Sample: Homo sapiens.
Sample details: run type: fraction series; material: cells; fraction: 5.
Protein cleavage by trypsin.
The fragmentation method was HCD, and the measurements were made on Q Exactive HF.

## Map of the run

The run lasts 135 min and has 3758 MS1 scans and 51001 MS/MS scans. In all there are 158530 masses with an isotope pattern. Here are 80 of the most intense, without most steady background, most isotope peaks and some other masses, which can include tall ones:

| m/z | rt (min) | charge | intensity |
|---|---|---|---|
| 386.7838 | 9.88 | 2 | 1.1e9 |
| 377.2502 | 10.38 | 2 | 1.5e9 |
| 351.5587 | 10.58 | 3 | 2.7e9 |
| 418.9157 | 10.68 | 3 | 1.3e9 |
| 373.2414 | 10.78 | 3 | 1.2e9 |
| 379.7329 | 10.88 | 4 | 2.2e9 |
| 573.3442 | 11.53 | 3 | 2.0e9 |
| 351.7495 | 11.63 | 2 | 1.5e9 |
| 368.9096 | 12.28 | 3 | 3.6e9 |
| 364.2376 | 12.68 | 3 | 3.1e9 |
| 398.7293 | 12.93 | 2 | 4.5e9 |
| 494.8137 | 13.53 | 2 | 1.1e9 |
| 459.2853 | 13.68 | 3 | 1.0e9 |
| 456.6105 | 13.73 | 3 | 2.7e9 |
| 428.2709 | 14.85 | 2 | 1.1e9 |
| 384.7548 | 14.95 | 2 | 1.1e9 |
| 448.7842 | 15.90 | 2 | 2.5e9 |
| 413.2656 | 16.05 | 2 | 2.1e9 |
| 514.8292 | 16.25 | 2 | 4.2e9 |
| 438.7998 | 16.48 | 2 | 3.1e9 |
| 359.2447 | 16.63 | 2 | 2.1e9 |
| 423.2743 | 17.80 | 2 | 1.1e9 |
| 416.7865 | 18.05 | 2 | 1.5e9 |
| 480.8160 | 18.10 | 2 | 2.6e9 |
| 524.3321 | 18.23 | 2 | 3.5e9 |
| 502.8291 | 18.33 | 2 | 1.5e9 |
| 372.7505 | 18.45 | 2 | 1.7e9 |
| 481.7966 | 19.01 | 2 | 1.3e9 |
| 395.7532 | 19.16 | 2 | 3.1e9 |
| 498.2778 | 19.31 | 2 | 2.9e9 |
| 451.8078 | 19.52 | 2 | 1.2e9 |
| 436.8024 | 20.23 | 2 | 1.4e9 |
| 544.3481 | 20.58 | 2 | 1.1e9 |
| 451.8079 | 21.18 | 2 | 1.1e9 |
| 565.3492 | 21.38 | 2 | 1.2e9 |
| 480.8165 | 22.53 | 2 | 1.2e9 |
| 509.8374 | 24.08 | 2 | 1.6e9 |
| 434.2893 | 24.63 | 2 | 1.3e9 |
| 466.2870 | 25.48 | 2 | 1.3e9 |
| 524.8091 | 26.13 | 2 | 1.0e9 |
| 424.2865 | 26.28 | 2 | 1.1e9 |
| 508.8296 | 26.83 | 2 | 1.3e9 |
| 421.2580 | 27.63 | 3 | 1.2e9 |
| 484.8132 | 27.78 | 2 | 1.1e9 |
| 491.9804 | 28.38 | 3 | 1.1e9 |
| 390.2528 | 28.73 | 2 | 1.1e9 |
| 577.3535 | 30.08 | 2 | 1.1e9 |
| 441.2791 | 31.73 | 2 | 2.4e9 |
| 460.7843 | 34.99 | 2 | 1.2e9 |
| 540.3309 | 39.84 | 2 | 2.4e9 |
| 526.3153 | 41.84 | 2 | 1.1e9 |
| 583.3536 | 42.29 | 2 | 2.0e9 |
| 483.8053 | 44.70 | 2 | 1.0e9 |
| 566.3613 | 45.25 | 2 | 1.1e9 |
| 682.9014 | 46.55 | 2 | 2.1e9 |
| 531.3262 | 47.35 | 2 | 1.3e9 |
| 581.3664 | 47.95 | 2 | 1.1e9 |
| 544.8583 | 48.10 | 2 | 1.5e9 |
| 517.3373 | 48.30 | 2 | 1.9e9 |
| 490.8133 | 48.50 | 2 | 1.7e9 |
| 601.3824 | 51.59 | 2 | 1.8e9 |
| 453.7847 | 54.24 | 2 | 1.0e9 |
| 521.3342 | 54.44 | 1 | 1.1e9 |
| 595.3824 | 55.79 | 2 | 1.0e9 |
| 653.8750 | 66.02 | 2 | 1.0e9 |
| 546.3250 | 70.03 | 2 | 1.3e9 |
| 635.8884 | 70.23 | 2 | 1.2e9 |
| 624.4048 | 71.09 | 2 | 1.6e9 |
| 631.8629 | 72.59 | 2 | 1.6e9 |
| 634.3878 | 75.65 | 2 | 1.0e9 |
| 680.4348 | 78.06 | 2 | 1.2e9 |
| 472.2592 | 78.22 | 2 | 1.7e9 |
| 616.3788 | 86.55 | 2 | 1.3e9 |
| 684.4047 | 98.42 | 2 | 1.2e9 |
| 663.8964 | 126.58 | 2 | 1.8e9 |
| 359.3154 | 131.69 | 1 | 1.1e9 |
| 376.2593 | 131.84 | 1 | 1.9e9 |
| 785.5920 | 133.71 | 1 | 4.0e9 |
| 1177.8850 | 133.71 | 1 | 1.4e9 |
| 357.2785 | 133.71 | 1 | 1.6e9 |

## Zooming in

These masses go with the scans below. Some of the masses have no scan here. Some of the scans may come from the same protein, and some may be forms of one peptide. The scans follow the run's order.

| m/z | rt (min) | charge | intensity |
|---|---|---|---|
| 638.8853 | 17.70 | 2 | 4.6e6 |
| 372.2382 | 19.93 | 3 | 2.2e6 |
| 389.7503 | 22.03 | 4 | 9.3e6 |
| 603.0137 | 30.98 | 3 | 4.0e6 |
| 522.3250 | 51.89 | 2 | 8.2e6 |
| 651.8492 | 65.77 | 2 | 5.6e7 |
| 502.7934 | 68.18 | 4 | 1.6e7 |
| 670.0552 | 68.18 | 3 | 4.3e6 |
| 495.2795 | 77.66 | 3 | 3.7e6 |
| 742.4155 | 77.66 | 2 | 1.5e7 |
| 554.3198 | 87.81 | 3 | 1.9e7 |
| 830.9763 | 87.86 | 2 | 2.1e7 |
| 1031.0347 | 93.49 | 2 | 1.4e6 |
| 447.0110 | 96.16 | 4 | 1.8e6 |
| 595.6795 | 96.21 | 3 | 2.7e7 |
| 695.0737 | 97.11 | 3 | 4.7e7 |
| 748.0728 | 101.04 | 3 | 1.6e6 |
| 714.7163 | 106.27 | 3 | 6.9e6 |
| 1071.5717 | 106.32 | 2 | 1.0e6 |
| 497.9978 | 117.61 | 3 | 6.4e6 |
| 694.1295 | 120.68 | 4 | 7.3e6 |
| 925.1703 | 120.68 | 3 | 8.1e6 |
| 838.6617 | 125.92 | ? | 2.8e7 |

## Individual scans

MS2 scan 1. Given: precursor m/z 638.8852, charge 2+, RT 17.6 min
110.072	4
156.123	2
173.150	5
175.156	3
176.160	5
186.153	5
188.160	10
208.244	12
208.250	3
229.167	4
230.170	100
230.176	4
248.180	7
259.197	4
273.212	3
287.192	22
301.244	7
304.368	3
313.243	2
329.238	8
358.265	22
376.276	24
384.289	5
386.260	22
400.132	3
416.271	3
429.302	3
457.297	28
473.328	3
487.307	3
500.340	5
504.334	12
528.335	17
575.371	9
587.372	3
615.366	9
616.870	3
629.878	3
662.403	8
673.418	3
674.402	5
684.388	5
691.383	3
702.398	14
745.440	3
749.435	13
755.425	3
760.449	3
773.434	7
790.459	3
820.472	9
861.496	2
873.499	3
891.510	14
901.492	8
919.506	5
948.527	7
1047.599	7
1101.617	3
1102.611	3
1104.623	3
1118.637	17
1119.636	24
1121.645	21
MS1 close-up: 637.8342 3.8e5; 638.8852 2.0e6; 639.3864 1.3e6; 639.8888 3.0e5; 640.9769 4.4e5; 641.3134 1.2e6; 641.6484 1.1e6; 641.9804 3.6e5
Proposed peptide: [TMT6plex]-GVAASSAQK[TMT6plex]
Probability: 99%
From: ATP-dependent RNA helicase DDX55 (DDX55, Q8NHQ9)
Peaks accounted for:
intact tag: 230.170
b3+: 457.297
y1+: 376.276
a2+: 358.265
b1+: 287.192
b2+: 386.260
b4+: 528.335
b6+: 702.398
y7+: 891.510
y5+: 749.435
y2+: 504.334
y6+: 820.472
b5+: 615.366
y3+: 575.371
y4+: 662.403
b8+: 901.492
b7+: 773.434
a4+: 500.340
a6+: 674.402
b6-H2O+: 684.388
a1+: 259.197
a3+: 429.302
b7-H2O+: 755.425
y7-H2O+: 873.499
y2-NH3+: 487.307
prec-H2O++: 629.878
a7+: 745.440
a5+: 587.372

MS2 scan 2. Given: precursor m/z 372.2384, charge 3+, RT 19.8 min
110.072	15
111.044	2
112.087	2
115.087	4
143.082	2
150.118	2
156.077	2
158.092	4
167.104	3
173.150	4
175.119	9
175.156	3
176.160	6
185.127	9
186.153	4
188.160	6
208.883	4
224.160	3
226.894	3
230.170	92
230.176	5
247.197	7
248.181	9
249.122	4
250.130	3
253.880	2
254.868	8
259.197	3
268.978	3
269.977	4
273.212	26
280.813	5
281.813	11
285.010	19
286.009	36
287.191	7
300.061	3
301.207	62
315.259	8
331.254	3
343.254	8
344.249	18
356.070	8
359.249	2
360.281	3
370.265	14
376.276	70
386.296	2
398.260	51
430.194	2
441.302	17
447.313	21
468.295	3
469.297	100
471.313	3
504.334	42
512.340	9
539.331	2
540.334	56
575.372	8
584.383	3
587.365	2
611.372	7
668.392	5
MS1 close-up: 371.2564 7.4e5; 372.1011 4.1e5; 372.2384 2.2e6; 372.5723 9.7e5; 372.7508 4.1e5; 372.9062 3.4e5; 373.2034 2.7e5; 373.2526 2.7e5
Proposed peptide: [TMT6plex]-PAAAAGAK[TMT6plex]
Probability: 70%
Next best: [TMT6plex]-APAAAGAK[TMT6plex] (15%)
More than one peptide fits the precursor and some of the fragments.
Peaks accounted for (top candidate):
b3+: 469.297
intact tag: 230.170
y1+: 376.276
b4+: 540.334
b2+: 398.260
y3+: 504.334
y2+: 447.313
a3+: 441.302
a2+: 370.265
a4+: 512.340
y4+: 575.372
b5+: 611.372
b6+: 668.392
AA-CO internal: 115.087
y2++: 224.160
AA internal: 143.082
y1-NH3+: 359.249

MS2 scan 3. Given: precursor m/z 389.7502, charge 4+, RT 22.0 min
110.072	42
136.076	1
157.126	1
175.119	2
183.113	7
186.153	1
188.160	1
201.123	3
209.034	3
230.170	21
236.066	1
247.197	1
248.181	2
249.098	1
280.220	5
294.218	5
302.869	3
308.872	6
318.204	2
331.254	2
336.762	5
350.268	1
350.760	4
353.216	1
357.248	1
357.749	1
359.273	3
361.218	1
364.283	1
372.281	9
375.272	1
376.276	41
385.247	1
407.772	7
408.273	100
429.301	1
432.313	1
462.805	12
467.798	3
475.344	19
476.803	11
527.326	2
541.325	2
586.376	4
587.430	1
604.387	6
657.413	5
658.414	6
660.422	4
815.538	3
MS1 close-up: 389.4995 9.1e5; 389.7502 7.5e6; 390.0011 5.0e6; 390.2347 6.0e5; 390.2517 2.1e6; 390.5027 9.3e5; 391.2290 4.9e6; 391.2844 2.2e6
Proposed peptide: [TMT6plex]-K[TMT6plex]LDHEVK[TMT6plex]
Probability: 99%
From: Biogenesis of lysosome-related organelles complex 1 subunit 1 (BLOC1S1, P78537)
Peaks accounted for:
b3++: 408.273
immonium H: 110.072
y1+: 376.276
intact tag: 230.170
y2+: 475.344
b4++: 476.803
y3+: 604.387
b1++: 294.218
y3-H2O+: 586.376
b2++: 350.760
b4-H2O++: 467.798
b3+: 815.538
b4+++: 318.204
b5++: 541.325
b1+: 587.430
b5+++: 361.218
prec-H2O++++: 385.247

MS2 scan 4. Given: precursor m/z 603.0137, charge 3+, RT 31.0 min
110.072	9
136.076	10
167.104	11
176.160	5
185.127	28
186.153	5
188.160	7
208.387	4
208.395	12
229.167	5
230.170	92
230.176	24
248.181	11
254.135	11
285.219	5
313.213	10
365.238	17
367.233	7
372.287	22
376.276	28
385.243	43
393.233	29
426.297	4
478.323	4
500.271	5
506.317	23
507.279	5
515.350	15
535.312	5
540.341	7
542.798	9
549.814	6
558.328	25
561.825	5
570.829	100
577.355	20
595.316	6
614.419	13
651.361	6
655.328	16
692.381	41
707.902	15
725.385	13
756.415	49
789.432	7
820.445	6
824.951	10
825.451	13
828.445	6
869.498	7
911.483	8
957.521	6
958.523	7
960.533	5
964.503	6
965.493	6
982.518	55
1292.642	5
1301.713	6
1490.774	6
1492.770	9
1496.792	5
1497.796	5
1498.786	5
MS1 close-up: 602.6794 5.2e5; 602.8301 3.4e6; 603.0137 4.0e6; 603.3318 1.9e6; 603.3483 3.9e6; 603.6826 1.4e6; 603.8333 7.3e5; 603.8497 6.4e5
Proposed peptide: [TMT6plex]-YLADQNNQVRK[TMT6plex]
Probability: 99%
From: Serine/threonine-protein phosphatase 4 regulatory subunit 1 (PPP4R1, Q8TF05)
Peaks accounted for:
intact tag: 230.170
b4+: 692.381
b1+: 393.233
y1+: 376.276
y7++: 558.328
b2+: 506.317
b3+: 577.355
a1+: 365.238
y10++: 707.902
y2-NH3+: 515.350
y3-NH3+: 614.419
immonium Y: 136.076
y9++: 651.361
b5+: 820.445
y7-NH3++: 549.814
y9+: 1301.713
a2+: 478.323

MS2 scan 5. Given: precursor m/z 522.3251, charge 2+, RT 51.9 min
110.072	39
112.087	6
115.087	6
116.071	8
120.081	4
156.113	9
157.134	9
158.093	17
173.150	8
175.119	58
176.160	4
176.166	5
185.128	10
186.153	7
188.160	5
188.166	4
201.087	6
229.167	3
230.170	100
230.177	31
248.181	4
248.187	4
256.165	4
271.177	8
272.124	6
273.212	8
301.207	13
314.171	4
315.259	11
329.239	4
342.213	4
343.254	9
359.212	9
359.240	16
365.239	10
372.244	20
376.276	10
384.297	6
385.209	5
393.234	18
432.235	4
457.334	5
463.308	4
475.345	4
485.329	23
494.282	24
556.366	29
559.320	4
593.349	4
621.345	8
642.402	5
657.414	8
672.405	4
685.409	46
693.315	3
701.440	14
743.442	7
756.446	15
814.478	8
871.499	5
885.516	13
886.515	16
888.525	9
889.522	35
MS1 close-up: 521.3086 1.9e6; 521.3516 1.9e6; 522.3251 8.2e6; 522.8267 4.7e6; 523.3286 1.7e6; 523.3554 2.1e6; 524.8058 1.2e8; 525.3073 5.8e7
Proposed peptide: [TMT6plex]-AALAEALR
Probability: 99%
From: Echinoderm microtubule-associated protein-like 3 (EML3, Q32P44)
Peaks accounted for:
intact tag: 230.170
y1+: 175.119
b5+: 685.409
b4+: 556.366
b3+: 485.329
b2+: 372.244
y1-NH3+: 158.093
y3+: 359.240
b6+: 756.446
b1+: 301.207
a1+: 273.212
y2-NH3+: 271.177
a5+: 657.414
y7+: 743.442
AEA internal: 272.124
immonium R-NH3: 112.087
ALAE internal: 385.209
a3+: 457.334
y6+: 672.405
LAE internal: 314.171
ALA internal: 256.165
y3-NH3+: 342.213
y5+: 559.320

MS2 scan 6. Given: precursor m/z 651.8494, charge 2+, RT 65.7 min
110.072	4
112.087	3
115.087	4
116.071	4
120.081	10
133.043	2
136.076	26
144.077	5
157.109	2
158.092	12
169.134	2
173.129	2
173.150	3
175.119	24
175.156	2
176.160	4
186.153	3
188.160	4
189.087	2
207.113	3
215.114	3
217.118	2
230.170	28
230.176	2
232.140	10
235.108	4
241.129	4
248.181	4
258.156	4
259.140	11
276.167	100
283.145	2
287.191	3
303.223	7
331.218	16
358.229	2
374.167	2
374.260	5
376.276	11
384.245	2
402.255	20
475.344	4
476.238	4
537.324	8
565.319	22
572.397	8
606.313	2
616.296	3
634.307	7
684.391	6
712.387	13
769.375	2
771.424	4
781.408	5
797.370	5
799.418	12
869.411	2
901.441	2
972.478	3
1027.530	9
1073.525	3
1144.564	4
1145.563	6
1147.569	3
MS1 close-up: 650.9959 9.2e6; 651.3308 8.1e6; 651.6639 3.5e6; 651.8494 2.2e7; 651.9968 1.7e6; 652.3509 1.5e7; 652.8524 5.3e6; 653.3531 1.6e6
Proposed peptide: [TMT6plex]-TAYFSLDTR
Probability: 99%
From: Cadherin-1 (CDH1, P12830)
Peaks accounted for:
y2+: 276.167
intact tag: 230.170
immonium Y: 136.076
y1+: 175.119
b3+: 565.319
b2+: 402.255
b1+: 331.218
b4+: 712.387
y1-NH3+: 158.092
b5+: 799.418
y2-NH3+: 259.140
immonium F: 120.081
b7+: 1027.530
a3+: 537.324
a1+: 303.223
a4+: 684.391
a2+: 374.260
b5-H2O+: 781.408
AY internal: 235.108
y2-H2O+: 258.156
a5+: 771.424
immonium R-NH3: 112.087
y8+: 972.478
AY-CO internal: 207.113
y7+: 901.441
y3-NH3+: 374.167
b2-H2O+: 384.245
y1-H2O+: 157.109

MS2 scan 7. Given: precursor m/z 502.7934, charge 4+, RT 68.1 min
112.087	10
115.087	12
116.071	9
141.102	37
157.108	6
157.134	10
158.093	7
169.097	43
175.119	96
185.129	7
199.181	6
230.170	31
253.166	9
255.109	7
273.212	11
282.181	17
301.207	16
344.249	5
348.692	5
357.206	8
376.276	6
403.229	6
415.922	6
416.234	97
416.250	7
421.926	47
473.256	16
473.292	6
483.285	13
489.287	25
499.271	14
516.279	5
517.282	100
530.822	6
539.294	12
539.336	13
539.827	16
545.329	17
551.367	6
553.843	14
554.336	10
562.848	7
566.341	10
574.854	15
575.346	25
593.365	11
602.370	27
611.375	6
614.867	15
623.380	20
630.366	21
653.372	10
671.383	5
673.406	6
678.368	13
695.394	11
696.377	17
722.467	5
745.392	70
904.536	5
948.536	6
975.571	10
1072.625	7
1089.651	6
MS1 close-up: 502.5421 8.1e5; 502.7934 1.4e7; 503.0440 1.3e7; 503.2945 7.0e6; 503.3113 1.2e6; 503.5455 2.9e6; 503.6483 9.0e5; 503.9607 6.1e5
Proposed peptide: [TMT6plex]-ADTLDPALLRPGRLDR
Probability: 90%
From: 26S proteasome regulatory subunit 6B (PSMC4, P43686)
Peaks accounted for:
b3+: 517.282
b2+: 416.234
y1+: 175.119
b5+: 745.392
y11+++: 421.926
PA internal: 169.097
PA-CO internal: 141.102
intact tag: 230.170
a4+: 602.370
y10-NH3++: 575.346
a3+: 489.287
b4+: 630.366
y11-H2O++: 623.380
y6-NH3+: 696.377
PAL internal: 282.181
b1+: 301.207
y9-NH3++: 539.827
y10-H2O++: 574.854
b3-H2O+: 499.271
y9-H2O++: 539.336
y8-NH3++: 483.285
PGRLD internal: 539.294
a1+: 273.212
y6-H2O+: 695.394
immonium R-NH3: 112.087
AL-CO internal: 157.134
y6++: 357.206
y1-NH3+: 158.093
AL internal: 185.129
PALLR internal: 551.367
y1-H2O+: 157.108
y3+: 403.229
y6-NH3++: 348.692

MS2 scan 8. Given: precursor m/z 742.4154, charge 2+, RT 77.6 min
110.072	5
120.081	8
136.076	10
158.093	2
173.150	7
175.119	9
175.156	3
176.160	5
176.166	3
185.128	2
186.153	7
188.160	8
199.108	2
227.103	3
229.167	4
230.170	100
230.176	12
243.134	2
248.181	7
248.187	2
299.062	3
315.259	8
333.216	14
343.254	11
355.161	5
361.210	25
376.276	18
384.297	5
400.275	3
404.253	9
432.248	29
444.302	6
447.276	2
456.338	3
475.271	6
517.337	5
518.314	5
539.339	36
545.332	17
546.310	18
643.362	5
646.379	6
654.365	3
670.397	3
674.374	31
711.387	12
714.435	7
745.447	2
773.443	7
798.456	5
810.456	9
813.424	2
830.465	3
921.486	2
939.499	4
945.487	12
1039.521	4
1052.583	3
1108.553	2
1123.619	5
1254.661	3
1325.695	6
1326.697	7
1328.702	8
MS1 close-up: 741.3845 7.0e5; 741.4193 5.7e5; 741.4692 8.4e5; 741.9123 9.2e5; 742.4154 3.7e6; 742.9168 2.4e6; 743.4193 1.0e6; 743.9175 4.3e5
Proposed peptide: [TMT6plex]-MALEVGDYK[TMT6plex]
Probability: 99%
From: Cadherin-1 (CDH1, P12830)
Peaks accounted for:
intact tag: 230.170
y2+: 539.339
b4+: 674.374
b2+: 432.248
b1+: 361.210
y1+: 376.276
b3+: 545.332
a1+: 333.216
b7+: 945.487
y4+: 711.387
immonium Y: 136.076
y5+: 810.456
a2+: 404.253
b5+: 773.443
a4+: 646.379
a3+: 517.337
y8+: 1123.619
y6+: 939.499
y3+: 654.365
y7+: 1052.583
b6+: 830.465
a5+: 745.447
AL internal: 185.128
b8+: 1108.553
LE internal: 243.134
y6-H2O+: 921.486

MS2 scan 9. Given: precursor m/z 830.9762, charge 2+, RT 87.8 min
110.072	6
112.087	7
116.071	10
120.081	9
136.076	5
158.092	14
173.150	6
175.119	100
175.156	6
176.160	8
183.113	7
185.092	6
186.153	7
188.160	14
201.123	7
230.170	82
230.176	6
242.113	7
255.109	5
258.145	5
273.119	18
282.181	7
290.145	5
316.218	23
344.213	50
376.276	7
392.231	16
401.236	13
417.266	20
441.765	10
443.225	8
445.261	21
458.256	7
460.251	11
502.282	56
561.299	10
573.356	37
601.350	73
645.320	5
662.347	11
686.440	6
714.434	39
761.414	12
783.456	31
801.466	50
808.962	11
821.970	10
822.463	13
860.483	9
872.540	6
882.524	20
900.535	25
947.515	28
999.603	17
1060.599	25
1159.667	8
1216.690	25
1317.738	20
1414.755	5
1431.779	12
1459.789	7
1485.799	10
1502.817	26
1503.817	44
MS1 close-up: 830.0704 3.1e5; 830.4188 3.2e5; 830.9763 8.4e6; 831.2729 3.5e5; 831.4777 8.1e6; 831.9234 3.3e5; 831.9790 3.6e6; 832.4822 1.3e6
Proposed peptide: [TMT6plex]-NTGVISVVTTGLDR
Probability: 99%
From: Cadherin-1 (CDH1, P12830)
Peaks accounted for:
y1+: 175.119
intact tag: 230.170
b4+: 601.350
b3+: 502.282
b6+: 801.466
b1+: 344.213
b5+: 714.434
a4+: 573.356
b6-H2O+: 783.456
y9+: 947.515
y12+: 1216.690
y10+: 1060.599
b7+: 900.535
a1+: 316.218
b2+: 445.261
a2+: 417.266
y13+: 1317.738
b7-H2O+: 882.524
y2-NH3+: 273.119
b8+: 999.603
y1-NH3+: 158.092
prec-NH3++: 822.463
y7+: 761.414
y4+: 460.251
y6+: 662.347
prec-H2O++: 821.970
y5+: 561.299
y8+: 860.483
y4-NH3+: 443.225
y11+: 1159.667
IS internal: 201.123
immonium R-NH3: 112.087
IS-H2O internal: 183.113
a7+: 872.540
a5+: 686.440
TGV internal: 258.145
y6-NH3+: 645.320
y2+: 290.145

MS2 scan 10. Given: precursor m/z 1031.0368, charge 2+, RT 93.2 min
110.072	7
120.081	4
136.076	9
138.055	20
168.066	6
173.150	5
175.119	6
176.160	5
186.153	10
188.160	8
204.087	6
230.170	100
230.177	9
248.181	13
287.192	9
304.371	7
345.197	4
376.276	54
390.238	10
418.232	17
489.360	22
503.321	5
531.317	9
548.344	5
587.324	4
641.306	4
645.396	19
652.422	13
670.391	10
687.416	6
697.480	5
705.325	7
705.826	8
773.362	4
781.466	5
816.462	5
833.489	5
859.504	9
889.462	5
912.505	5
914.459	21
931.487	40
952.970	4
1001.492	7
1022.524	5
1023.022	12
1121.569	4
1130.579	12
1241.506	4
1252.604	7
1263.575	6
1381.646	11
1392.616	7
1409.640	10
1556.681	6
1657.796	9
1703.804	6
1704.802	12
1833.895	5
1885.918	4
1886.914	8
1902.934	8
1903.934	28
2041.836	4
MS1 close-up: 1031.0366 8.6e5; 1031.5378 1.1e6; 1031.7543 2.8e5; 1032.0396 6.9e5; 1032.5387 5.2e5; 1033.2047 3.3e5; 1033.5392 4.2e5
Proposed peptide: [TMT6plex]-GMLREDSMMEYLK[TMT6plex]
Probability: 99%
From: Radixin (RDX, P35241)
Peaks accounted for:
intact tag: 230.170
y1+: 376.276
b6+: 931.487
y2+: 489.360
b6-NH3+: 914.459
b2+: 418.232
y3+: 652.422
y7+: 1130.579
a10+: 1381.646
b4-NH3+: 670.391
a2+: 390.238
b10+: 1409.640
immonium Y: 136.076
b3+: 531.317
b1+: 287.192
b10++ isotope: 705.826
b10++: 705.325
b7-NH3+: 1001.492
b10-NH3+: 1392.616
b4+: 687.416
b9-NH3+: 1263.575
b5+: 816.462
y4+: 781.466
y5+: 912.505
prec-NH3++: 1022.524
a3+: 503.321

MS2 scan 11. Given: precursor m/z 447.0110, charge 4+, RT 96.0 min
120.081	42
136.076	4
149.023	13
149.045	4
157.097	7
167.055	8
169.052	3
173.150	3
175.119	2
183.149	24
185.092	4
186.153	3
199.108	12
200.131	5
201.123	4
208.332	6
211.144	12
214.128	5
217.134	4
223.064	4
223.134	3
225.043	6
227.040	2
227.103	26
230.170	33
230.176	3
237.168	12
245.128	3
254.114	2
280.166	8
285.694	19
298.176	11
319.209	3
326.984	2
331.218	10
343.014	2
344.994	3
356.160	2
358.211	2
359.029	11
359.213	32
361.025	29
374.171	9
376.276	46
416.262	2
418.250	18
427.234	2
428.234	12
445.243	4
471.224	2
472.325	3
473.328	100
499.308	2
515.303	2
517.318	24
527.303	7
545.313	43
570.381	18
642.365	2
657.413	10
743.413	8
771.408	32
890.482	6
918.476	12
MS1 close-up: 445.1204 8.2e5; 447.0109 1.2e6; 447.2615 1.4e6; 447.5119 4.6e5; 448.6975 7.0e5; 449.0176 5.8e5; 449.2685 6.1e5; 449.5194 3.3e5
Proposed peptide: [TMT6plex]-ESVPEFPLSPPK[TMT6plex]
Probability: 99%
From: Stathmin (STMN1, P16949)
Peaks accounted for:
y2+: 473.328
y1+: 376.276
b3+: 545.313
immonium F: 120.081
intact tag: 230.170
b5+: 771.408
b1+: 359.213
PE internal: 227.103
PL-CO internal: 183.149
a3+: 517.318
y3++: 285.694
y3+: 570.381
a2+: 418.250
y2++: 237.168
b2-H2O+: 428.234
PE-CO internal: 199.108
PL internal: 211.144
b6+: 918.476
PLS internal: 298.176
y4+: 657.413
a1+: 331.218
PEF internal: 374.171
PLS-H2O internal: 280.166
a5+: 743.413
SP-CO internal: 157.097
b3-H2O+: 527.303
a6+: 890.482
FPLS internal: 445.243
SP internal: 185.092
LS internal: 201.123
FP-CO internal: 217.134
FP internal: 245.128
PEFP internal: 471.224
b4+: 642.365
PEF-H2O internal: 356.160
FPL internal: 358.211

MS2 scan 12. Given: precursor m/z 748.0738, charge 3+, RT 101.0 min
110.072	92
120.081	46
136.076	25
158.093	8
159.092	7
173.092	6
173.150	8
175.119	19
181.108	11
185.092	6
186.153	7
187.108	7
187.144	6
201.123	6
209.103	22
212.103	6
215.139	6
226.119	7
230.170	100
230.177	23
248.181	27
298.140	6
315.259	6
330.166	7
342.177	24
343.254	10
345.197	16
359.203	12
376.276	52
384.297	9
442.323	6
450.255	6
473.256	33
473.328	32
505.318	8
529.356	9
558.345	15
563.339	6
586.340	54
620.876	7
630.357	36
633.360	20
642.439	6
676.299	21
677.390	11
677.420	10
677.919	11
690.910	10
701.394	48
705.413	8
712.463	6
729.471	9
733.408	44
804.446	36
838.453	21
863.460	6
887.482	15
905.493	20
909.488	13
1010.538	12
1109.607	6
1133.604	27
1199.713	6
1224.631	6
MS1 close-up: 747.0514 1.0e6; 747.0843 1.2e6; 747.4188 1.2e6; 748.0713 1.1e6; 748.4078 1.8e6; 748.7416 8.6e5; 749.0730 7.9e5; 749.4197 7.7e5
Proposed peptide: [TMT6plex]-DQLFATLDVTAHAGTLPSR
Probability: 99%
From: Putative GTP-binding protein 6 (GTPBP6, O43824)
Peaks accounted for:
intact tag: 230.170
immonium H: 110.072
b3+: 586.340
y7+: 701.394
immonium F: 120.081
b4+: 733.408
b5+: 804.446
y6+: 630.357
b2+: 473.256
b8+: 1133.604
y3-NH3+: 342.177
AH internal: 209.103
y8+: 838.453
b6+: 905.493
y1+: 175.119
b1+: 345.197
b6-H2O+: 887.482
a3+: 558.345
y9+: 909.488
y10+: 1010.538
y3+: 359.203
AH-CO internal: 181.108
a4+: 705.413
y1-NH3+: 158.093
TLD internal: 330.166
y11+: 1109.607
AT internal: 173.092
PS internal: 185.092
TL-CO internal: 187.144
y12+: 1224.631
TL internal: 215.139
VT internal: 201.123

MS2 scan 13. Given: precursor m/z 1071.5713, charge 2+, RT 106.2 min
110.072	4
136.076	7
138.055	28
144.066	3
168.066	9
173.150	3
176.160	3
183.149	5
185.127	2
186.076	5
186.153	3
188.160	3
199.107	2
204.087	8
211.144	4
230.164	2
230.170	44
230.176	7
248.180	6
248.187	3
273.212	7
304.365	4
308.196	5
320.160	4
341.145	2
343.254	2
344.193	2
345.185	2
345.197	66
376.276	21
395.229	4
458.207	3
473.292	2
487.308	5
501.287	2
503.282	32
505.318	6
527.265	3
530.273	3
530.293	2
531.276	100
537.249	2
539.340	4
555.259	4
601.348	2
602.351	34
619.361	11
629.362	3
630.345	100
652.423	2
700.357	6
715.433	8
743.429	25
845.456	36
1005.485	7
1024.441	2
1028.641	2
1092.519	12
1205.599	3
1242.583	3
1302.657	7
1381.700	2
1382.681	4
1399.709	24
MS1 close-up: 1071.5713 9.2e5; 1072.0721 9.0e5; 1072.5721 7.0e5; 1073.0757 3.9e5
Proposed peptide: [TMT6plex]-DWVIPPISC[Carbamidomethyl]PENEK[TMT6plex]
Probability: 99%
From: Cadherin-1 (CDH1, P12830)
Peaks accounted for:
b2+: 531.276
b3+: 630.345
b1+: 345.197
intact tag: 230.170
y5+: 845.456
a3+: 602.351
a2+: 503.282
b4+: 743.429
y10+: 1399.709
y1+: 376.276
y7+: 1092.519
y3+: 619.361
a4+: 715.433
y9+: 1302.657
y6+: 1005.485
y10++: 700.357
y2+: 505.318
IP-CO internal: 183.149
IPP internal: 308.196
y2-H2O+: 487.308
PPIS internal: 395.229
IP internal: 211.144
y10-NH3+: 1382.681
PPISC[Carbamidomethyl] internal: 555.259
PISC[Carbamidomethyl] internal: 458.207
y8+: 1205.599
y10-H2O+: 1381.700
y3-H2O+: 601.348
PEN internal: 341.145

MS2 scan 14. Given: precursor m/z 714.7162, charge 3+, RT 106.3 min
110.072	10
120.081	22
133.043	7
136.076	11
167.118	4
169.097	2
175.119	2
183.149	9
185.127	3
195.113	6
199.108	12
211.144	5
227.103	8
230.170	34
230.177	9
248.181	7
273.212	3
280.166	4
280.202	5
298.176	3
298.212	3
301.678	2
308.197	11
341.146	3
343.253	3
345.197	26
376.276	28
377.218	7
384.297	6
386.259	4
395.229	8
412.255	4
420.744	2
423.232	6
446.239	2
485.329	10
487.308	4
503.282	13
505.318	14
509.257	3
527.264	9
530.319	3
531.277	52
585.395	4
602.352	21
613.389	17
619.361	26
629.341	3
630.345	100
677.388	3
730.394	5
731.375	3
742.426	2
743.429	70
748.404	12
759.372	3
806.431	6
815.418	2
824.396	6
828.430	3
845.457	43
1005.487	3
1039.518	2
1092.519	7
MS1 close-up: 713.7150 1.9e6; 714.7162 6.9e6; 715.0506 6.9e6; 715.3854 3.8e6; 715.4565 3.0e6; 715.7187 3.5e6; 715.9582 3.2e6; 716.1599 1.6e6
Same neutral mass as scan 13, at another charge and at about the same time. Recurring here: scan 13's b3+, b4+, y1+, y2+, y3+, y5+, y6+ and y7+.
Proposed peptide: [TMT6plex]-DWVIPPISC[Carbamidomethyl]PENEK[TMT6plex]
Probability: 99%
From: Cadherin-1 (CDH1, P12830)
Peaks accounted for:
b3+: 630.345
b4+: 743.429
b2+: 531.277
y5+: 845.457
intact tag: 230.170
y1+: 376.276
b1+: 345.197
y3+: 619.361
a3+: 602.352
y2+: 505.318
a2+: 503.282
y4+: 748.404
PE-CO internal: 199.108
IPP internal: 308.197
IP-CO internal: 183.149
PE internal: 227.103
PPIS internal: 395.229
y7+: 1092.519
immonium C(cam): 133.043
y5++: 423.232
PP internal: 195.113
y12++: 806.431
y4-H2O+: 730.394
IP internal: 211.144
y2-H2O+: 487.308
PIS-H2O internal: 280.166
PP-CO internal: 167.118
y6+: 1005.487
PIS internal: 298.176
y5-NH3+: 828.430
PEN internal: 341.146
y4-NH3+: 731.375

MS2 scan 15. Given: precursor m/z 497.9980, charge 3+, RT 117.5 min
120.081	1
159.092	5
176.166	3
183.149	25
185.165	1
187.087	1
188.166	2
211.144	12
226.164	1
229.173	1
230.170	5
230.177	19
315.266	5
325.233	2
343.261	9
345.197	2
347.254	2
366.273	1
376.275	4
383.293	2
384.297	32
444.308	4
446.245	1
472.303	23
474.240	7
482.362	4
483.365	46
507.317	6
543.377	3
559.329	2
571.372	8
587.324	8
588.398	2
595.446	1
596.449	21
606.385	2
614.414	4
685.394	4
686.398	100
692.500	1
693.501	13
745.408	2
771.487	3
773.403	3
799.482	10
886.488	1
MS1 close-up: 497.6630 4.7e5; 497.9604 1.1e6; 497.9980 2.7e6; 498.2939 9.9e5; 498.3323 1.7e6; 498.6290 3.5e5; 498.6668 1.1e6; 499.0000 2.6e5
Proposed peptide: no confident match

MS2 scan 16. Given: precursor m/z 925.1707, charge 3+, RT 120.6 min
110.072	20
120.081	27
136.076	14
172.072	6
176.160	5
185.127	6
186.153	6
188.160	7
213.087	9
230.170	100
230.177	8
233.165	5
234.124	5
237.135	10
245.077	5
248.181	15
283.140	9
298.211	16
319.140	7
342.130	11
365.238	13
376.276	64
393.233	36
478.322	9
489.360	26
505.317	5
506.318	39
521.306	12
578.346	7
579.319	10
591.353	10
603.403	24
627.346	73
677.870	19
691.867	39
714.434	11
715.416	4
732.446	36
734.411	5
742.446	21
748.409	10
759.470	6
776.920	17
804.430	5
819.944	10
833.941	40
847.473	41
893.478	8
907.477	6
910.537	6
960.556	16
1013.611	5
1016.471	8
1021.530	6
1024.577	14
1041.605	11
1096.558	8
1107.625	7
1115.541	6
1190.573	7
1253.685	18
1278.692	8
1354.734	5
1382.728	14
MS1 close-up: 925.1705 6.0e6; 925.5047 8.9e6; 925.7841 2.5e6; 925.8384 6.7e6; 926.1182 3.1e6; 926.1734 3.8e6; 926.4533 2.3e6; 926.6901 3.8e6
Proposed peptide: [TMT6plex]-YLPRPANPDEIGNFIDENLK[TMT6plex]
Probability: 99%
From: Cadherin-1 (CDH1, P12830)
Peaks accounted for:
intact tag: 230.170
b9++: 627.346
y1+: 376.276
y5+: 847.473
b13++: 833.941
b10++: 691.867
b2+: 506.318
y4+: 732.446
b1+: 393.233
immonium F: 120.081
y2+: 489.360
y3+: 603.403
b4-NH3+: 742.446
b9+: 1253.685
b12++: 776.920
y6+: 960.556
b7-NH3+: 1024.577
b10+: 1382.728
immonium Y: 136.076
a1+: 365.238
b7++: 521.306
PDE internal: 342.130
b7+: 1041.605
y4-H2O+: 714.434
b11++: 748.409
PD internal: 213.087
PAN internal: 283.140
a2+: 478.322
y9+: 1278.692
y7+: 1107.625
GNF internal: 319.140
b14++: 907.477
b6-NH3+: 910.537
GN internal: 172.072
b4+: 759.470
b16++: 1021.530
a7+: 1013.611
DE internal: 245.077
a10+: 1354.734
y4-NH3+: 715.416

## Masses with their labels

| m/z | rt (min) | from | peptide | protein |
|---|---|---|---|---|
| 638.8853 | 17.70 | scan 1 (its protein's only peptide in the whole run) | [TMT6plex]-GVAASSAQK[TMT6plex] | DDX55 (rests on one peptide) |
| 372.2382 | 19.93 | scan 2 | [TMT6plex]-PAAAAGAK[TMT6plex] (uncertain) | - |
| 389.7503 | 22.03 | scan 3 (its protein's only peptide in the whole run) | [TMT6plex]-K[TMT6plex]LDHEVK[TMT6plex] | BLOC1S1 (rests on one peptide) |
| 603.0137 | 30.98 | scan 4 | [TMT6plex]-YLADQNNQVRK[TMT6plex] | PPP4R1 |
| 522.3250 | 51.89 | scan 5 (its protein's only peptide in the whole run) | [TMT6plex]-AALAEALR | EML3 (rests on one peptide) |
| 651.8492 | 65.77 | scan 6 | [TMT6plex]-TAYFSLDTR | CDH1 |
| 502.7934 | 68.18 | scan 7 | [TMT6plex]-ADTLDPALLRPGRLDR | PSMC4 |
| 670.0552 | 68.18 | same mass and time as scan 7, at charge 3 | [TMT6plex]-ADTLDPALLRPGRLDR | PSMC4 |
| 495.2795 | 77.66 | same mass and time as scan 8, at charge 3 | [TMT6plex]-MALEVGDYK[TMT6plex] | CDH1 |
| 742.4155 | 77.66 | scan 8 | [TMT6plex]-MALEVGDYK[TMT6plex] | CDH1 |
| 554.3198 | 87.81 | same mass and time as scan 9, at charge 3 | [TMT6plex]-NTGVISVVTTGLDR | CDH1 |
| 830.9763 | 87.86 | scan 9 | [TMT6plex]-NTGVISVVTTGLDR | CDH1 |
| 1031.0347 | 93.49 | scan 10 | [TMT6plex]-GMLREDSMMEYLK[TMT6plex] | RDX |
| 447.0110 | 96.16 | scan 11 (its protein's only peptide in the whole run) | [TMT6plex]-ESVPEFPLSPPK[TMT6plex] | STMN1 (rests on one peptide) |
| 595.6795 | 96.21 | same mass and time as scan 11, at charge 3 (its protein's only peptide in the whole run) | [TMT6plex]-ESVPEFPLSPPK[TMT6plex] | STMN1 (rests on one peptide) |
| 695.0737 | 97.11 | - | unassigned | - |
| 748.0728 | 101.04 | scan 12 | [TMT6plex]-DQLFATLDVTAHAGTLPSR | GTPBP6 |
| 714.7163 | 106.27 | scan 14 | [TMT6plex]-DWVIPPISC[Carbamidomethyl]PENEK[TMT6plex] | CDH1 |
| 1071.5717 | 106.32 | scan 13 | [TMT6plex]-DWVIPPISC[Carbamidomethyl]PENEK[TMT6plex] | CDH1 |
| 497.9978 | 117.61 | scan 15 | unassigned | - |
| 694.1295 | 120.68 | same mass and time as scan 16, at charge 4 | [TMT6plex]-YLPRPANPDEIGNFIDENLK[TMT6plex] | CDH1 |
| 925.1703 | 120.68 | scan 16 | [TMT6plex]-YLPRPANPDEIGNFIDENLK[TMT6plex] | CDH1 |
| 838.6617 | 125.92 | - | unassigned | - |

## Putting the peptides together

- Scans 6, 8, 9, 13, 14 and 16: 5 peptides of Cadherin-1 (CDH1, P12830). These scans cover residues 66-74, 155-168, 322-335, 656-664 and 797-816 of its 882 residues.